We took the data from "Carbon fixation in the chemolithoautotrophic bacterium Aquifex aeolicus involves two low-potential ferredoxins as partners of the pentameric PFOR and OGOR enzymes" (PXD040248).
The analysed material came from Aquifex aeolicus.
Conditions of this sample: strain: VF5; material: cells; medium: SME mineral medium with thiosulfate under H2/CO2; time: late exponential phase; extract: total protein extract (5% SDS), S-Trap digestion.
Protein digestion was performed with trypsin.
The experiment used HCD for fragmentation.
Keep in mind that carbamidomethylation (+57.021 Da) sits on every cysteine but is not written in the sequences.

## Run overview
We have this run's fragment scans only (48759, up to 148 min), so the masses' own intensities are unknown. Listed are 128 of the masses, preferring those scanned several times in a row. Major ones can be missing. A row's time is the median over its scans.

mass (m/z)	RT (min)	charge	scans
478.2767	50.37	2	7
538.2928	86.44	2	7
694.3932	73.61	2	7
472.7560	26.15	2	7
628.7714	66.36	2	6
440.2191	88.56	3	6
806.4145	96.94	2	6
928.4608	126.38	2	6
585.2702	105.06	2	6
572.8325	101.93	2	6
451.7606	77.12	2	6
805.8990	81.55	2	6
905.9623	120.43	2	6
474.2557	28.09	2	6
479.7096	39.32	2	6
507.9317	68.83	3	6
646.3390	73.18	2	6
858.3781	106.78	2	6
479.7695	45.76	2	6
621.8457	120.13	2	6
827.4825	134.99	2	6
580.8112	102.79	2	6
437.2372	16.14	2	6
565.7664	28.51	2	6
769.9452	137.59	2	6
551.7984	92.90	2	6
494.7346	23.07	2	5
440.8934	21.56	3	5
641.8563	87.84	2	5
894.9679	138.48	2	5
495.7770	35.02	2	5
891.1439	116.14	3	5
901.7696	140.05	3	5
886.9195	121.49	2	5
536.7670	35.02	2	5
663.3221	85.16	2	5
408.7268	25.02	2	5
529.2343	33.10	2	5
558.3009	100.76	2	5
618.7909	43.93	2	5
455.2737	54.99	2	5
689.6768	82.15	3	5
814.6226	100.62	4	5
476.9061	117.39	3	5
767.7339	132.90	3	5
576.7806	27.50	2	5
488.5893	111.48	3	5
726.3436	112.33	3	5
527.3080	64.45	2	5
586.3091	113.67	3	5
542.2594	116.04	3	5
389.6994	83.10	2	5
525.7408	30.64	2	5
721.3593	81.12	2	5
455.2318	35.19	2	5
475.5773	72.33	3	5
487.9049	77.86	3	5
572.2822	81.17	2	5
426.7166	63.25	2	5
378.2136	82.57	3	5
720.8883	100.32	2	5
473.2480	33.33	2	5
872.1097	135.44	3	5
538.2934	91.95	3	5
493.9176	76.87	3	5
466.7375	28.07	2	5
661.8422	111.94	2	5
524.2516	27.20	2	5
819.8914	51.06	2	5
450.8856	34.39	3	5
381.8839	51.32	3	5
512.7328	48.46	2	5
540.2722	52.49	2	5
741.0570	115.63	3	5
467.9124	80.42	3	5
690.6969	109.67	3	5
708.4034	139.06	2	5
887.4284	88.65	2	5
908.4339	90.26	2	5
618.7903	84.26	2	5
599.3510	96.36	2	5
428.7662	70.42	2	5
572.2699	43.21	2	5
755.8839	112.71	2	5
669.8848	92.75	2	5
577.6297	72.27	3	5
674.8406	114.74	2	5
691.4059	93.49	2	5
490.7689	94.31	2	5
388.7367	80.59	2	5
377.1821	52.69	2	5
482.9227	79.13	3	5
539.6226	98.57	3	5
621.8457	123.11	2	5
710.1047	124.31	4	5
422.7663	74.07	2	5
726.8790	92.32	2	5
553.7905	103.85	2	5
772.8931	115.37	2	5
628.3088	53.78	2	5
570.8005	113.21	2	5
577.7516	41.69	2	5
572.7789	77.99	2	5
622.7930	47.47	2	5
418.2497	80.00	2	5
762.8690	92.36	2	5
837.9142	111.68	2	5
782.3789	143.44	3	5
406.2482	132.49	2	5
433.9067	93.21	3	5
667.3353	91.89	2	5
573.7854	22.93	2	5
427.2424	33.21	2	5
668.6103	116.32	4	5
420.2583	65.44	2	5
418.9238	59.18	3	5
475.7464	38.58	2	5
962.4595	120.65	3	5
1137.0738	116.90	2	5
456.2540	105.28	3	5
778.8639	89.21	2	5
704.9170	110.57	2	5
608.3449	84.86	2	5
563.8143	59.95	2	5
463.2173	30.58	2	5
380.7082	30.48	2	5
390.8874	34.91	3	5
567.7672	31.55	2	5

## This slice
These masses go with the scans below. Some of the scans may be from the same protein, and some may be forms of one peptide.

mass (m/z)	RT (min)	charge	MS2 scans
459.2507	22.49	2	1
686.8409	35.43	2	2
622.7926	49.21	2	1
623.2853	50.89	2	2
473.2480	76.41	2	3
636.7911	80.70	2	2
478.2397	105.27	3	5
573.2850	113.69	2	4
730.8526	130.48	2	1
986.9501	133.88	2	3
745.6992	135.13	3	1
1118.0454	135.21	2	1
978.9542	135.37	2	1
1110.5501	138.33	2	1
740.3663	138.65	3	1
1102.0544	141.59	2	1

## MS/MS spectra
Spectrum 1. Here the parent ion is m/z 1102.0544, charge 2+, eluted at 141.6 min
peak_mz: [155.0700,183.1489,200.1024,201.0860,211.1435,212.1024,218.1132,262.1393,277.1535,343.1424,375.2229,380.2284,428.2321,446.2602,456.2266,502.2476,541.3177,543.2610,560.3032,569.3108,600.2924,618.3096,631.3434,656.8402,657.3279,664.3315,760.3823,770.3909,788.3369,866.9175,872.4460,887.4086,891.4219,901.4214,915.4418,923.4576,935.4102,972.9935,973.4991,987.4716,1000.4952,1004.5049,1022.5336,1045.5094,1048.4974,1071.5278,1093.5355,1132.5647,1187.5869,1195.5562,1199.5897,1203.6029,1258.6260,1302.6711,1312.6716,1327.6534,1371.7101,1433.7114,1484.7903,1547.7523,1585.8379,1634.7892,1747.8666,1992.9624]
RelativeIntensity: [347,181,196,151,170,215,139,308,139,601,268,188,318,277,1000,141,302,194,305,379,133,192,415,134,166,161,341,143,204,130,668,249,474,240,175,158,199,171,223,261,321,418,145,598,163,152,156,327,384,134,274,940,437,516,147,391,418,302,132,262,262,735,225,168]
Fragment annotation: y2 +DK = 262.1393; y3 +L = 375.2229; y4 +A = 446.2602; y5 +N = 560.3032; y6 +A = 631.3434; y7 +E = 760.3823; y8 +M = 891.4219; y9 +L = 1004.5049; y10 +Q = 1132.5647; y11 +A = 1203.6029; y12 +V = 1302.6711; y13 +M = 1433.7114; y14 +N = 1547.7523; y15 +S = 1634.7892; y16 +I = 1747.8666; y19 +GGM = 1992.9624; y20^2 +P = 1045.5094; b2 +IP = 211.1435; b5 +GGM = 456.2266; b6 +I = 569.3108; b8 +SN = 770.3909; b9 +M = 901.4214; b10 +V = 1000.4952; b11 +A = 1071.5278; b12 +Q = 1199.5897; b13 +L = 1312.6716; y9-17 = 987.4716; a2 = 183.1489; a5 = 428.2321; a6 = 541.3177; parent-17^2 = 1093.5355; internal-AQ = 200.1024; internal-EA = 201.0860; internal-PGG = 212.1024; internal-PGGM = 343.1424; internal-PGGMIS = 543.2610
Candidate peptides: {"IPGGMISNMVAQLMEANALDK": "near certain"}

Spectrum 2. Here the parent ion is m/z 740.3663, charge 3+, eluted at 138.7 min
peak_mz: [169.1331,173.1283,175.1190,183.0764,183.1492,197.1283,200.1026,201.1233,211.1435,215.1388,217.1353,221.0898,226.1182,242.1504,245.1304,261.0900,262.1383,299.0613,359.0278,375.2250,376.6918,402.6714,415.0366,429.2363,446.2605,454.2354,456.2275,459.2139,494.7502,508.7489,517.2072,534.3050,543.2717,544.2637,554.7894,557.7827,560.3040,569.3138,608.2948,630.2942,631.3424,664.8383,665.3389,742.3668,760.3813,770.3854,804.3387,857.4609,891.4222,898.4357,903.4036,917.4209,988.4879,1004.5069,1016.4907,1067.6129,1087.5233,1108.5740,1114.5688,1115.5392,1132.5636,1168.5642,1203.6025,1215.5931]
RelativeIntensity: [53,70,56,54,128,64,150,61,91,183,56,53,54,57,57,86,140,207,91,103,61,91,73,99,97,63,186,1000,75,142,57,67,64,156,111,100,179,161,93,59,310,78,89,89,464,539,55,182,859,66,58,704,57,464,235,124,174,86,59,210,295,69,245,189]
Relative to scan 1, this peptide measures about 15.98 Da heavier. Recurring here: scan 1's y4, y5, y6, y7, y8, y9, y10 and y11. Shifted by that mass: scan 1's b9 to 917.4209, b10 to 1016.4907, b11 to 1087.5233, b12 to 1215.5931.
Fragment annotation: y2 +DK = 262.1383; y3 +L = 375.2250; y4 +A = 446.2605; y5 +N = 560.3040; y6 +A = 631.3424; y7 +E = 760.3813; y8 +M = 891.4222; y9 +L = 1004.5069; y10 +Q = 1132.5636; y11 +A = 1203.6025; b2 +IP = 211.1435; b5 +GGM = 456.2275; b6 +I = 569.3138; b8 +SN = 770.3854; b9 +M(ox) = 917.4209; b10 +V = 1016.4907; b11 +A = 1087.5233; b12 +Q = 1215.5931; y4-17 = 429.2363; y5-17 = 543.2717; y7-18 = 742.3668; y10-17 = 1115.5392; y10-18^2 = 557.7827; a2 = 183.1492; a10 = 988.4879; internal-IS-28 = 173.1283; internal-AQ = 200.1026; internal-IS = 201.1233; internal-MI-28 = 217.1353; internal-QL = 242.1504; internal-MI = 245.1304; internal-ME = 261.0900
Candidate peptides: {"IPGGMISNM(ox)VAQLMEANALDK": "very likely"}

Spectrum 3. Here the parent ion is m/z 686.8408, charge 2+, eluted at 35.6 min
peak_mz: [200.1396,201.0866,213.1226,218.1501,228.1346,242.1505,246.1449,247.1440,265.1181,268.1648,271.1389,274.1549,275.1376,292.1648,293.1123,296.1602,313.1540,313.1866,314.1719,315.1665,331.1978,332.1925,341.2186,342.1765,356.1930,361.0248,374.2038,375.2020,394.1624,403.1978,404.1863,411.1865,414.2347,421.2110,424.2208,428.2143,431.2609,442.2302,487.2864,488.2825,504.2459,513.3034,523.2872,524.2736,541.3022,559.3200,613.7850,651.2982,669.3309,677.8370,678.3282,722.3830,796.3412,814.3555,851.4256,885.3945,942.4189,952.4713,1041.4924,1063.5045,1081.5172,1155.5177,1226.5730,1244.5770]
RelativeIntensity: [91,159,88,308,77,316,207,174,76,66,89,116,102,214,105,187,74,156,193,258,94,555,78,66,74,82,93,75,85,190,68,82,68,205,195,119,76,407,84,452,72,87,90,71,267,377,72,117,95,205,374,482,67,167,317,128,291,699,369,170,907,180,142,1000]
Fragment annotation: y2 +AK = 218.1501; y3 +N = 332.1925; y4 +V = 431.2609; y5 +G = 488.2825; y6 +A = 559.3200; y7 +Y = 722.3830; y8 +E = 851.4256; y9 +T = 952.4713; y10 +E = 1081.5172; y11 +Y = 1244.5770; b2 +KY = 292.1648; b3 +E = 421.2110; b5 +TE = 651.2982; b6 +Y = 814.3555; b7 +A = 885.3945; b8 +G = 942.4189; b9 +V = 1041.4924; b11 +NA = 1226.5730; b11^2 = 613.7850; y2-18 = 200.1396; y3-17 = 315.1665; y4-17 = 414.2347; y10-18 = 1063.5045; b2-18 = 274.1549; b2-17 = 275.1376; b3-18 = 403.1978; b3-17 = 404.1863; b4-18 = 504.2459; parent-18^2 = 677.8370; parent-17^2 = 678.3282; internal-AGV = 228.1346; internal-YE-28 = 265.1181; internal-GVN = 271.1389; internal-YE = 293.1123; internal-AGVN = 342.1765; internal-YET = 394.1624
Candidate peptides: {"KYETEYAGVNAK": "near certain"}

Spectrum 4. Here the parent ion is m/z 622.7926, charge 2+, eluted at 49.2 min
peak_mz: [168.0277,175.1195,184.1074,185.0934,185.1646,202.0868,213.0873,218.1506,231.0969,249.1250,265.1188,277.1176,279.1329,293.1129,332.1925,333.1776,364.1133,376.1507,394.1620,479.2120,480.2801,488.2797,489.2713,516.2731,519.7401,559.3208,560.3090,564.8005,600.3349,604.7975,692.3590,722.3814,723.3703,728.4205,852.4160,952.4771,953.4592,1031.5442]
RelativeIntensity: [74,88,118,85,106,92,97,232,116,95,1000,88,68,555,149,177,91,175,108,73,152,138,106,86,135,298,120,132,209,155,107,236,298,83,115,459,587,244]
Against scan 3, this peptide measures about 128.10 Da lighter. Shared peaks include scan 3's y2, y3, y5, y6, y7 and y9. Moved by the same mass: scan 3's b3 to 293.1129 (b2 here).
Fragment annotation: y2 +AK = 218.1506; y3 +N = 332.1925; y5 +GV = 488.2797; y6 +A = 559.3208; y7 +Y = 722.3814; y9 +TE = 952.4771; b2 +YE = 293.1129; b3 +T = 394.1620; b3-18 = 376.1507; a2 = 265.1188; internal-ET-18 = 213.0873; internal-ET = 231.0969
Candidate peptides: {"YETEYAGVNAK": "near certain"}

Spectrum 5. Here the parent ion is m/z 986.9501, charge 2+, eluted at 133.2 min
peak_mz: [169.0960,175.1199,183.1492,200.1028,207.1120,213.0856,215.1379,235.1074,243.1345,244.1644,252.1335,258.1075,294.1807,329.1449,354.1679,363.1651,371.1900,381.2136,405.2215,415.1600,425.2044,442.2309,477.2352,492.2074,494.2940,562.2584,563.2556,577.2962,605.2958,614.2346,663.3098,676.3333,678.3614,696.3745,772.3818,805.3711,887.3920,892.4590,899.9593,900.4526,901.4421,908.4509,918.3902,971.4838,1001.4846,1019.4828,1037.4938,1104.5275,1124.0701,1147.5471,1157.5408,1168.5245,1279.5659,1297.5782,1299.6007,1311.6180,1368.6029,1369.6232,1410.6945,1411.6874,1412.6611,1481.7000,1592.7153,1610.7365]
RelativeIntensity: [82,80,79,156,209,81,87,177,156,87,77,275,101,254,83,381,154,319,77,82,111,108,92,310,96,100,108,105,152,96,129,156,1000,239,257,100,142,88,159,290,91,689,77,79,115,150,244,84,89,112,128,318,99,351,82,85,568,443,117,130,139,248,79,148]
Fragment annotation: y2 +FK = 294.1807; y3 +S = 381.2136; y4 +I = 494.2940; y5 +W(ox) = 696.3745; y7 +PD = 908.4509; y8 +E = 1037.4938; y9 +M = 1168.5245; y10 +E = 1297.5782; y11 +A = 1368.6029; y12 +L = 1481.7000; y13 +E = 1610.7365; b2 +YA = 235.1074; b3 +Q = 363.1651; b4 +E = 492.2074; b5 +L = 605.2958; b6 +A = 676.3333; b7 +E = 805.3711; y5-18 = 678.3614; y8-18 = 1019.4828; y10-18 = 1279.5659; b8-18 = 918.3902; a2 = 207.1120; a5 = 577.2962; internal-AQ = 200.1028; internal-PD = 213.0856; internal-EL-28 = 215.1379; internal-EL = 243.1345; internal-QE = 258.1075; internal-AQE = 329.1449; internal-QEL = 371.1900; internal-PDW(ox) = 415.1600; internal-AQEL = 442.2309
Candidate peptides: {"YAQELAEMEPDW(ox)ISFK": "near certain"}

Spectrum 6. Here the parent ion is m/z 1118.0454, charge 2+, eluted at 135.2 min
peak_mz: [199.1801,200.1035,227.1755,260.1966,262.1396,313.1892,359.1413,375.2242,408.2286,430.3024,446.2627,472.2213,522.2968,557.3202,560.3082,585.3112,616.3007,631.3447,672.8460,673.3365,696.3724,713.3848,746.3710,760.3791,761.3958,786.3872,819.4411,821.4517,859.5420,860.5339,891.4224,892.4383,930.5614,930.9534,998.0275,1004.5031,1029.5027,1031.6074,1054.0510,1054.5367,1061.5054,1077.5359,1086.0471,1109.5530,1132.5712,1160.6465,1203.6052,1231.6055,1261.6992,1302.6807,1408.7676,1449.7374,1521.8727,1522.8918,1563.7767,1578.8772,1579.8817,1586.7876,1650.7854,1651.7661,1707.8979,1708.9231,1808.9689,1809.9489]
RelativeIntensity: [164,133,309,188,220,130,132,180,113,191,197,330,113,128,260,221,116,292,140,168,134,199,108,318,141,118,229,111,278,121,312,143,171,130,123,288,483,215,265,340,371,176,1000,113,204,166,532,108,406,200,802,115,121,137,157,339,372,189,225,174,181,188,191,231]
Compared with scan 2, the neutral mass is about 16.00 Da heavier. Shared peaks include that scan's y4, y5, y6, y7, y8, y9, y10 and y11. Moved by the same mass: scan 2's b5 to 472.2213, b6 to 585.3112, b8 to 786.3872, b12 to 1231.6055.
Fragment annotation: y2 +DK = 262.1396; y3 +L = 375.2242; y4 +A = 446.2627; y5 +N = 560.3082; y6 +A = 631.3447; y7 +E = 760.3791; y8 +M = 891.4224; y9 +L = 1004.5031; y10 +Q = 1132.5712; y11 +A = 1203.6052; y12 +V = 1302.6807; y14 +NM(ox) = 1563.7767; y15 +S = 1650.7854; y20^2 = 1061.5054; b5 = 472.2213; b6 +I = 585.3112; b8 +SN = 786.3872; b12 = 1231.6055; y15-64 = 1586.7876; y20-64^2 = 1029.5027; b5-64 = 408.2286; parent-64^2 = 1086.0471; parent-17^2 = 1109.5530; internal-AQL = 313.1892; internal-PGGM(ox) = 359.1413
Candidate peptides: {"IPGGM(ox)ISNM(ox)VAQLMEANALDK": "near certain"}
Likely interfering peptide: LLAQTEGIFTETAGGTTIAVLK/2 at m/z 1117.62, with b2 = 227.1755; y2 = 260.1966; y4 = 430.3024; b7 = 713.3848; y10 = 930.5614; y11 = 1031.6074; y13 = 1261.6992; y14 = 1408.7676; y16 = 1578.8772; y18 = 1808.9689

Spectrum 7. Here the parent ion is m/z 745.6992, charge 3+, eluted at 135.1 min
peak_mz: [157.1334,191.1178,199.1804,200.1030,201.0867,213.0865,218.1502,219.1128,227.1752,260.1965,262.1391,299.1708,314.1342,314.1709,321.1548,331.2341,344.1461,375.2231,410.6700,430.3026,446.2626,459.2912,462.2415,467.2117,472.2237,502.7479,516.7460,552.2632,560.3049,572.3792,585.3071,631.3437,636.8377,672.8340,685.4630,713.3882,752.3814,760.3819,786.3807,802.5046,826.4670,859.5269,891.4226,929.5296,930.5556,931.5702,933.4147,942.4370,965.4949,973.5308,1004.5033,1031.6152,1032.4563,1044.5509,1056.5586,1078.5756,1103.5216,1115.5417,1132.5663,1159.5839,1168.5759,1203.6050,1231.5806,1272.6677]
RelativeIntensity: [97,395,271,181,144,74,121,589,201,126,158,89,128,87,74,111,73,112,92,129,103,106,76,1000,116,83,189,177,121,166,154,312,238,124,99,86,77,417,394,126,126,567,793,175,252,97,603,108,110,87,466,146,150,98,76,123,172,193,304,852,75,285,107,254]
Same neutral mass as scan 6, at another charge and at about the same time. The peaks in common include scan 6's y4, y5, y6, y7, y8, y9, y10 and y11.
Fragment annotation: y2 +DK = 262.1391; y3 +L = 375.2231; y4 +A = 446.2626; y5 +N = 560.3049; y6 +A = 631.3437; y7 +E = 760.3819; y8 +M = 891.4226; y9 +L = 1004.5033; y10 +Q = 1132.5663; y11 +A = 1203.6050; b5 = 472.2237; b6 +I = 585.3071; b8 +SN = 786.3807; b9 +M(ox) = 933.4147; b11 +VA = 1103.5216; b12 +Q = 1231.5806; y10-17 = 1115.5417; internal-VAQ = 299.1708
Candidate peptides: {"IPGGM(ox)ISNM(ox)VAQLMEANALDK": "near certain"}
Likely interfering peptide: LLAQTEGIFTETAGGTTIAVLK/3 at m/z 745.41, with b2 = 227.1752; y2 = 260.1965; y4 = 430.3026; y8 = 802.5046; b8 = 826.4670; y9 = 859.5269; y10 = 930.5556; b9 = 973.5308; y11 = 1031.6152

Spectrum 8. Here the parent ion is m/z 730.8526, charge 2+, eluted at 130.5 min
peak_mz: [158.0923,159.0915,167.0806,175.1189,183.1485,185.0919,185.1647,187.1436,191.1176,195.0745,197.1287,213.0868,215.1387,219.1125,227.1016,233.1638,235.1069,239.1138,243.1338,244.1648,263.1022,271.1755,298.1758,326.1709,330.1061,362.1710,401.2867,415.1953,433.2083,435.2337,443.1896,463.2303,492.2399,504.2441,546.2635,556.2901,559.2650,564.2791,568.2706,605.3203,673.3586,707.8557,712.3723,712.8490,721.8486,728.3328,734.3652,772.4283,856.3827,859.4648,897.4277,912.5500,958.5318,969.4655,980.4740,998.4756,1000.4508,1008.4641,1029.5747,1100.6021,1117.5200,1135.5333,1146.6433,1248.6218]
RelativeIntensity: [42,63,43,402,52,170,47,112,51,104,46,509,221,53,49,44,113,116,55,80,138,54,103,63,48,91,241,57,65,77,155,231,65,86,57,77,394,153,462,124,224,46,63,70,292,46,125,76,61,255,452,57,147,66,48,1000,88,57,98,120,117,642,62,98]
Fragment annotation: y1 +R = 175.1189; y3 +WM = 492.2399; y4 +L = 605.3203; y5 +E = 734.3652; y6 +Y = 897.4277; y7 +T = 998.4756; y8 +H = 1135.5333; y8^2 = 568.2706; y9 +I = 1248.6218; b2 +(fo)-SP = 213.0868; b3 +I = 326.1709; b4 +H = 463.2303; b5 +T = 564.2791; b7 +YE = 856.3827; b8 +L = 969.4655; y1-17 = 158.0923; y7-18 = 980.4740; y8-18 = 1117.5200; y8-18^2 = 559.2650; b2-18 = 195.0745; b5-18 = 546.2635; a2 = 185.0919; a3 = 298.1758; a4 = 435.2337; parent-18^2 = 721.8486; internal-EL-28 = 215.1387; internal-HT = 239.1138; internal-EL = 243.1338; Imm-W = 159.0915
Candidate peptides: {"(fo)-SPIHTYELWMR": "very likely"}

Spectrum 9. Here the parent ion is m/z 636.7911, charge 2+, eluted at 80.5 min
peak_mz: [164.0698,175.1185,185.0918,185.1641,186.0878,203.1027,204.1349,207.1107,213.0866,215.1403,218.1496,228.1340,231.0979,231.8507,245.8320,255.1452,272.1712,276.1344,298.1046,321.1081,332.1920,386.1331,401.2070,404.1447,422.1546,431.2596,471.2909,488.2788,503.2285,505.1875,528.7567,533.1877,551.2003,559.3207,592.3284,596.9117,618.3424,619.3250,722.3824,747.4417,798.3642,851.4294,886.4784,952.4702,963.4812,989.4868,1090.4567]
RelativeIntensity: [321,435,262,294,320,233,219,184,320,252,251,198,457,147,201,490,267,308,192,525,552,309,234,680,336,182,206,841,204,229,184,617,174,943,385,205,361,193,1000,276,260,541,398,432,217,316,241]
Against scan 4, the neutral mass is about 28.00 Da heavier. The peaks in common include scan 4's y2, y3, y5, y6, y7 and y9. Moved by the same mass: scan 4's b2 to 321.1081, b3 to 422.1546.
Fragment annotation: y2 +AK = 218.1496; y3 +N = 332.1920; y4 +V = 431.2596; y5 +G = 488.2788; y6 +A = 559.3207; y7 +Y = 722.3824; y8 +E = 851.4294; y9 +T = 952.4702; b2 +(fo)-YE = 321.1081; b3 +T = 422.1546; b4 +E = 551.2003; b3-18 = 404.1447; b4-18 = 533.1877; a1 = 164.0698; internal-NA = 186.0878; internal-ET-28 = 203.1027; internal-ET-18 = 213.0866; internal-AGV = 228.1340; internal-ET = 231.0979
Candidate peptides: {"(fo)-YETEYAGVNAK": "very likely"}

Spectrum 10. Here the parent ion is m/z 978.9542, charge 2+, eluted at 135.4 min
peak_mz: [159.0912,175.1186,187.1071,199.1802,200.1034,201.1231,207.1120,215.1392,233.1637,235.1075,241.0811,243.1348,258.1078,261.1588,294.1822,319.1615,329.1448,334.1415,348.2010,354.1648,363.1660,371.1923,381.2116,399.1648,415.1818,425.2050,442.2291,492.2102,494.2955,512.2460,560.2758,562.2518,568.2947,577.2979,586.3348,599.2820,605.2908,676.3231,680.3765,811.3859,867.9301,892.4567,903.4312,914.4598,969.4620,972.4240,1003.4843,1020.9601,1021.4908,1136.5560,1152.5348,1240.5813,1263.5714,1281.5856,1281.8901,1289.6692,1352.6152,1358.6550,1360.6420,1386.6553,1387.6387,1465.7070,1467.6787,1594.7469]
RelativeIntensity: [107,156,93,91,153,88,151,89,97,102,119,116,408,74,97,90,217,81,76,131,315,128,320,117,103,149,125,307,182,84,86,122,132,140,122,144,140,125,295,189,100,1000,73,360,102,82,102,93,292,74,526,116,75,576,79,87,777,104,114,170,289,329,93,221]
Against scan 5, this peptide measures about 15.99 Da lighter. Shared peaks include scan 5's b2, b3, b4, b5, b6, y2, y3 and y4. Shifted by that mass: that scan's y5 to 680.3765, y7 to 892.4567, y8 to 1021.4908, y9 to 1152.5348, y10 to 1281.5856.
Fragment annotation: y2 +FK = 294.1822; y3 +S = 381.2116; y4 +I = 494.2955; y5 +W = 680.3765; y7 +PD = 892.4567; y8 +E = 1021.4908; y9 +M = 1152.5348; y10 +E = 1281.5856; y11 +A = 1352.6152; y12 +L = 1465.7070; y13 +E = 1594.7469; b2 +YA = 235.1075; b3 +Q = 363.1660; b4 +E = 492.2102; b5 +L = 605.2908; b6 +A = 676.3231; y8-18 = 1003.4843; y10-18 = 1263.5714; a2 = 207.1120; a5 = 577.2979; internal-AQ = 200.1034; internal-IS = 201.1231; internal-EL-28 = 215.1392; internal-EL = 243.1348; internal-QE = 258.1078; internal-AQE = 329.1448; internal-QEL = 371.1923; internal-PDW = 399.1648; internal-AQEL = 442.2291; internal-PDWI = 512.2460; internal-PDWIS = 599.2820; Imm-W = 159.0912
Candidate peptides: {"YAQELAEMEPDWISFK": "near certain"}

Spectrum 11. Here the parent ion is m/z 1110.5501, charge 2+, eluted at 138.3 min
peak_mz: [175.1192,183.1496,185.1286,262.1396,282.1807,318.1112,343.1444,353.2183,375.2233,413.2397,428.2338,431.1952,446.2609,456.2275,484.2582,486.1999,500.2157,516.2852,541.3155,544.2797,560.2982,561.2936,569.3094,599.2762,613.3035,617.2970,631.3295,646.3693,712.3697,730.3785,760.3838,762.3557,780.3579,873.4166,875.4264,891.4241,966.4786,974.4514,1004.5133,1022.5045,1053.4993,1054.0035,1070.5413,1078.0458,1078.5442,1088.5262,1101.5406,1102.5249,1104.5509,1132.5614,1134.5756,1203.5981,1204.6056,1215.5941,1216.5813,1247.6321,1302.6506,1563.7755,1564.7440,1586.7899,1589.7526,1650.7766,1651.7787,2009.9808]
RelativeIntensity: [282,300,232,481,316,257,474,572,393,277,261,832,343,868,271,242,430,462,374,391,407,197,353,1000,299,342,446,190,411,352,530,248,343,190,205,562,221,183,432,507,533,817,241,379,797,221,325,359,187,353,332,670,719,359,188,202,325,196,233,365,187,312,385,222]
Fragment annotation: y2 +DK = 262.1396; y3 +L = 375.2233; y4 +A = 446.2609; y5 +N = 560.2982; y6 +A = 631.3295; y7 +E = 760.3838; y8 +M = 891.4241; y9 +L = 1004.5133; y10 +Q = 1132.5614; y11 +A = 1203.5981; y12 +V = 1302.6506; y14 +NM(ox) = 1563.7755; y15 +S = 1650.7766; y20^2 = 1053.4993; b5 = 456.2275; b6 +I = 569.3094; b12 = 1215.5941; y8-18 = 873.4166; y15-64 = 1586.7899; a2 = 183.1496; a5 = 428.2338; a6 = 541.3155; parent-64^2 = 1078.0458; parent-17^2 = 1101.5406; internal-PGGM = 343.1444; y20^2+i = 1054.0035; parent-64^2+i = 1078.5442; y11+i = 1204.6056; y15+i = 1651.7787
Candidate peptides: {"IPGGMISNM(ox)VAQLMEANALDK isolated at M+1": "very likely"}

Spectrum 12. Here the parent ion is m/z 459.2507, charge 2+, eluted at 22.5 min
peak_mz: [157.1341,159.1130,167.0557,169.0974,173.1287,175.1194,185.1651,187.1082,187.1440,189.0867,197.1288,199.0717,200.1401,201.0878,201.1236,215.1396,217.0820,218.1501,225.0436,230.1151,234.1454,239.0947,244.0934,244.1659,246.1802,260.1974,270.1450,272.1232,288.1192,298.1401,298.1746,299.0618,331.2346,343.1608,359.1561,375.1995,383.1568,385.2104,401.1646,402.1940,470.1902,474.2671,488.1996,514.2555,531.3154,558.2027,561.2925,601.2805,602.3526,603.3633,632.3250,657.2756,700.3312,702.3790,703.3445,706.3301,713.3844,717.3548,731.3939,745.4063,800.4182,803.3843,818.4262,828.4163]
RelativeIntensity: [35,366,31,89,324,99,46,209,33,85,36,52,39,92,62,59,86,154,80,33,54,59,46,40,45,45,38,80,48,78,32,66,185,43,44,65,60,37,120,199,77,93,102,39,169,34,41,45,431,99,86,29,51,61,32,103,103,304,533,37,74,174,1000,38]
Fragment annotation: y2 +AK = 218.1501; y3 +I = 331.2346; y5 +AE = 531.3154; y6 +A = 602.3526; y7 +E = 731.3939; y8 +S = 818.4262; b2 +VS = 187.1082; y2-18 = 200.1401; y2-17 = 201.1236; y7-18 = 713.3844; y8-18 = 800.4182; b2-18 = 169.0974; b3-18 = 298.1401; a2 = 159.1130; internal-SE-28 = 189.0867; internal-SE-18 = 199.0717; internal-EA = 201.0878; internal-SE = 217.0820; internal-EAA = 272.1232; internal-SEA = 288.1192; internal-SEAA = 359.1561; internal-AAEI = 385.2104; internal-EAAE = 401.1646
Candidate peptides: {"VSEAAEIAK": "near certain"}

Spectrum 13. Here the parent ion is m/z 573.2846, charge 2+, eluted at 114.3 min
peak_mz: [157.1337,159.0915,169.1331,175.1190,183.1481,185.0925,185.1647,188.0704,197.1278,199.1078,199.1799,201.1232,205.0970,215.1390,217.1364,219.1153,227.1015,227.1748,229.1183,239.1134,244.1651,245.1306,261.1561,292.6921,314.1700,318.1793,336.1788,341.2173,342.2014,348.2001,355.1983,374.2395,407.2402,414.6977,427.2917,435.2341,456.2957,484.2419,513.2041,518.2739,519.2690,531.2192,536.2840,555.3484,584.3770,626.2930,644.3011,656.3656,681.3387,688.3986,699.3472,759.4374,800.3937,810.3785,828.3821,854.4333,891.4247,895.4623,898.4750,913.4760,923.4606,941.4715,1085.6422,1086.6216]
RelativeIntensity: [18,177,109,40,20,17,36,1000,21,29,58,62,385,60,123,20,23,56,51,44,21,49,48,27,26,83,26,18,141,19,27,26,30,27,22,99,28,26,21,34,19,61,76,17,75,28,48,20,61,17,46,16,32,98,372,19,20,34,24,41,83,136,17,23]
Fragment annotation: y1 +W = 205.0970; y2 +L = 318.1793; b2 +SP = 185.0925; b4 +IH = 435.2341; b5 +T = 536.2840; b6 +Y = 699.3472; b7 +E = 828.3821; b7^2 = 414.6977; b8 +L = 941.4715; b5-18 = 518.2739; b6-18 = 681.3387; b7-18 = 810.3785; b8-18 = 923.4606; a4 = 407.2402; a7 = 800.3937; a8 = 913.4760; internal-PIH = 348.2001; internal-HTYE = 531.2192; Imm-W = 159.0915
Candidate peptides: {"SPIHTYELW": "near certain"}

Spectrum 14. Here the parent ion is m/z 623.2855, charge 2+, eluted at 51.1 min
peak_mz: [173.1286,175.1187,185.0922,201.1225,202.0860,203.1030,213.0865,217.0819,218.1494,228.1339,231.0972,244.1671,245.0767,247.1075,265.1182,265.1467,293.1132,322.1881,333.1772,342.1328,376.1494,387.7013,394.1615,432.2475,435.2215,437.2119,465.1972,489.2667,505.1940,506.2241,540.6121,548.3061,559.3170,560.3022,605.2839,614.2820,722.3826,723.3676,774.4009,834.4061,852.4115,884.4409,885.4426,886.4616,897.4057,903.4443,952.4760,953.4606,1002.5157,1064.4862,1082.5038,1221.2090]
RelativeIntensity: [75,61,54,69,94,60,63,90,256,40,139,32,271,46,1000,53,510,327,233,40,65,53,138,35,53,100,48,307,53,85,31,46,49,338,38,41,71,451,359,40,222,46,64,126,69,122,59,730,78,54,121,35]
Against scan 4, this peptide measures about 0.99 Da heavier. Recurring here: that scan's b2, b3 and y2. Shifted by that mass: that scan's y3 to 333.1772, y5 to 489.2667, y6 to 560.3022, y7 to 723.3676, y9 to 953.4606.
Fragment annotation: y2 +AK = 218.1494; y3 +N(deam) = 333.1772; y4 +V = 432.2475; y5 +G = 489.2667; y6 +A = 560.3022; y7 +Y = 723.3676; y8 +E = 852.4115; y9 +T = 953.4606; y10 +E = 1082.5038; b2 +YE = 293.1132; b3 +T = 394.1615; y2-17 = 201.1225; y8-18 = 834.4061; y10-18 = 1064.4862; b3-18 = 376.1494; b4-18 = 505.1940; a2 = 265.1182; parent-18^2 = 614.2820; internal-ET-28 = 203.1030; internal-ET-18 = 213.0865; internal-AGV = 228.1339; internal-ET = 231.0972; internal-TEYA = 465.1972
Candidate peptides: {"YETEYAGVN(deam)AK": "near certain"}

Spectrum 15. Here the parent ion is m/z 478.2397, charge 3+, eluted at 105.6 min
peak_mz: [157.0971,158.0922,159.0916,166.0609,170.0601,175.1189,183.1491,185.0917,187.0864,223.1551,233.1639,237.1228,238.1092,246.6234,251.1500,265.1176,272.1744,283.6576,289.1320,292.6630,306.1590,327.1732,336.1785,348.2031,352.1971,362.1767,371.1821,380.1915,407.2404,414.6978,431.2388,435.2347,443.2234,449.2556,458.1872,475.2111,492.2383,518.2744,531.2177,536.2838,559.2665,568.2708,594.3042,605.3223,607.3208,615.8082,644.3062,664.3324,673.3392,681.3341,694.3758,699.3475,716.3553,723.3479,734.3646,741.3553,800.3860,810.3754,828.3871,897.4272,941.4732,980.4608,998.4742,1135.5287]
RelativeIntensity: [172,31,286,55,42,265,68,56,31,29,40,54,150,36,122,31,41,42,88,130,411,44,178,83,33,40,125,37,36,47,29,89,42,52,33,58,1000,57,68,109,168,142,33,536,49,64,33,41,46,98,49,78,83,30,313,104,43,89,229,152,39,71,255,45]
Relative to scan 8, the neutral mass is about 27.99 Da lighter. Shared peaks include scan 8's y1, y3, y4, y5, y6, y7, y8 and y8^2. Moved by the same mass: that scan's b2 to 185.0917, b4 to 435.2347, b5 to 536.2838, b7 to 828.3871, b8 to 941.4732.
Fragment annotation: y1 +R = 175.1189; y2 +M = 306.1590; y3 +W = 492.2383; y3^2 = 246.6234; y4 +L = 605.3223; y5 +E = 734.3646; y6 +Y = 897.4272; y7 +T = 998.4742; y8 +H = 1135.5287; y8^2 = 568.2708; y10^2 +PI = 673.3392; b2 +SP = 185.0917; b4 +IH = 435.2347; b5 +T = 536.2838; b6 +Y = 699.3475; b7 +E = 828.3871; b7^2 = 414.6978; b8 +L = 941.4732; y1-17 = 158.0922; y2-17 = 289.1320; y3-17 = 475.2111; y3-17^2 = 238.1092; y5-18 = 716.3553; y7-18 = 980.4608; y8-18^2 = 559.2665; y9-18^2 = 615.8082; y10-18^2 = 664.3324; b5-18 = 518.2744; b6-18 = 681.3341; b7-18 = 810.3754; a2 = 157.0971; a4 = 407.2404; internal-IH-28 = 223.1551; internal-TY-28 = 237.1228; internal-IH = 251.1500; internal-TY = 265.1176; internal-PIH = 348.2031; internal-IHT = 352.1971; internal-HTYE = 531.2177; internal-PIHTYE = 741.3553; Imm-W = 159.0916
Candidate peptides: {"SPIHTYELWMR": "near certain"}

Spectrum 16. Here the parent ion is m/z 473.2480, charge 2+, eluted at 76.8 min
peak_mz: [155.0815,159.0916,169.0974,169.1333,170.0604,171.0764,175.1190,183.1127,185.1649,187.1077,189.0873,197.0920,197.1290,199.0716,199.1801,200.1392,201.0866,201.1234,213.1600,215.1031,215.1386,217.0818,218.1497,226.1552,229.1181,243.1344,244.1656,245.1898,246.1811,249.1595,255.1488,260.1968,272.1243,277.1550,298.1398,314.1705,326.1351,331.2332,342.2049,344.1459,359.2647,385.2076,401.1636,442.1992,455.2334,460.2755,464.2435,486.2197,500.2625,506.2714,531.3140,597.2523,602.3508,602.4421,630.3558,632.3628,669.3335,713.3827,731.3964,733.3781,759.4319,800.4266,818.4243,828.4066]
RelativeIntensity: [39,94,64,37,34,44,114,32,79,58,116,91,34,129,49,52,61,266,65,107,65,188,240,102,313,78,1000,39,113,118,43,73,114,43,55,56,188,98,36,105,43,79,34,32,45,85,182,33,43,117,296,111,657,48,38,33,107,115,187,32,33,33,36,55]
Relative to scan 12, the neutral mass is about 27.99 Da heavier. Recurring here: that scan's y2, y3, y5, y6, y7 and y8. Moved by the same mass: scan 12's b2 to 215.1031.
Fragment annotation: y2 +AK = 218.1497; y3 +I = 331.2332; y4 +E = 460.2755; y5 +A = 531.3140; y6 +A = 602.3508; y7 +E = 731.3964; y8 +S = 818.4243; b2 +(fo)-VS = 215.1031; b3 +E = 344.1459; b5 +AA = 486.2197; y2-18 = 200.1392; y2-17 = 201.1234; y7-18 = 713.3827; b2-18 = 197.0920; b3-18 = 326.1351; b6-18 = 597.2523; a2 = 187.1077; parent-18^2 = 464.2435; internal-SE-28 = 189.0873; internal-SE-18 = 199.0716; internal-EA = 201.0866; internal-EI-28 = 215.1386; internal-SE = 217.0818; internal-EI = 243.1344; internal-EAA = 272.1243; internal-AEI = 314.1705; internal-AAEI = 385.2076; internal-EAAE = 401.1636
Candidate peptides: {"(fo)-VSEAAEIAK": "very likely"}

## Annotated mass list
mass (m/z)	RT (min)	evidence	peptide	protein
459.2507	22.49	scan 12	VSEAAEIAK	pycA
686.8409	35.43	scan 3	KYETEYAGVNAK	pycA
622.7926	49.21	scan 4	YETEYAGVNAK	pycA
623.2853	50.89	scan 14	YETEYAGVN(deam)AK	pycA
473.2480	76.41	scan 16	(fo)-VSEAAEIAK	pycA
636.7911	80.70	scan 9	(fo)-YETEYAGVNAK	pycA
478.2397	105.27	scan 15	SPIHTYELWMR	pycA
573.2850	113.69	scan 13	SPIHTYELW	pycA
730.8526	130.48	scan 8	(fo)-SPIHTYELWMR	pycA
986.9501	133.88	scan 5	YAQELAEMEPDW(ox)ISFK	pycA
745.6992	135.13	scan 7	IPGGM(ox)ISNM(ox)VAQLMEANALDK	pycA
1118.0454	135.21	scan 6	IPGGM(ox)ISNM(ox)VAQLMEANALDK	pycA
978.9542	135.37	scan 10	YAQELAEMEPDWISFK	pycA
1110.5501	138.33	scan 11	IPGGMISNM(ox)VAQLMEANALDK isolated at M+1	pycA
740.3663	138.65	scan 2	IPGGMISNM(ox)VAQLMEANALDK	pycA
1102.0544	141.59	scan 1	IPGGMISNMVAQLMEANALDK	pycA

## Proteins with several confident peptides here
- Scans 1, 2, 3, 4, 5, 6, 7, 8, 9, 10, 11, 12, 13, 14, 15 and 16: 7 peptides of Pyruvate carboxylase c-terminal domain (pycA, O67484). These scans cover residues 171-197, 288-296, 304-315 and 321-341 of its 655 residues.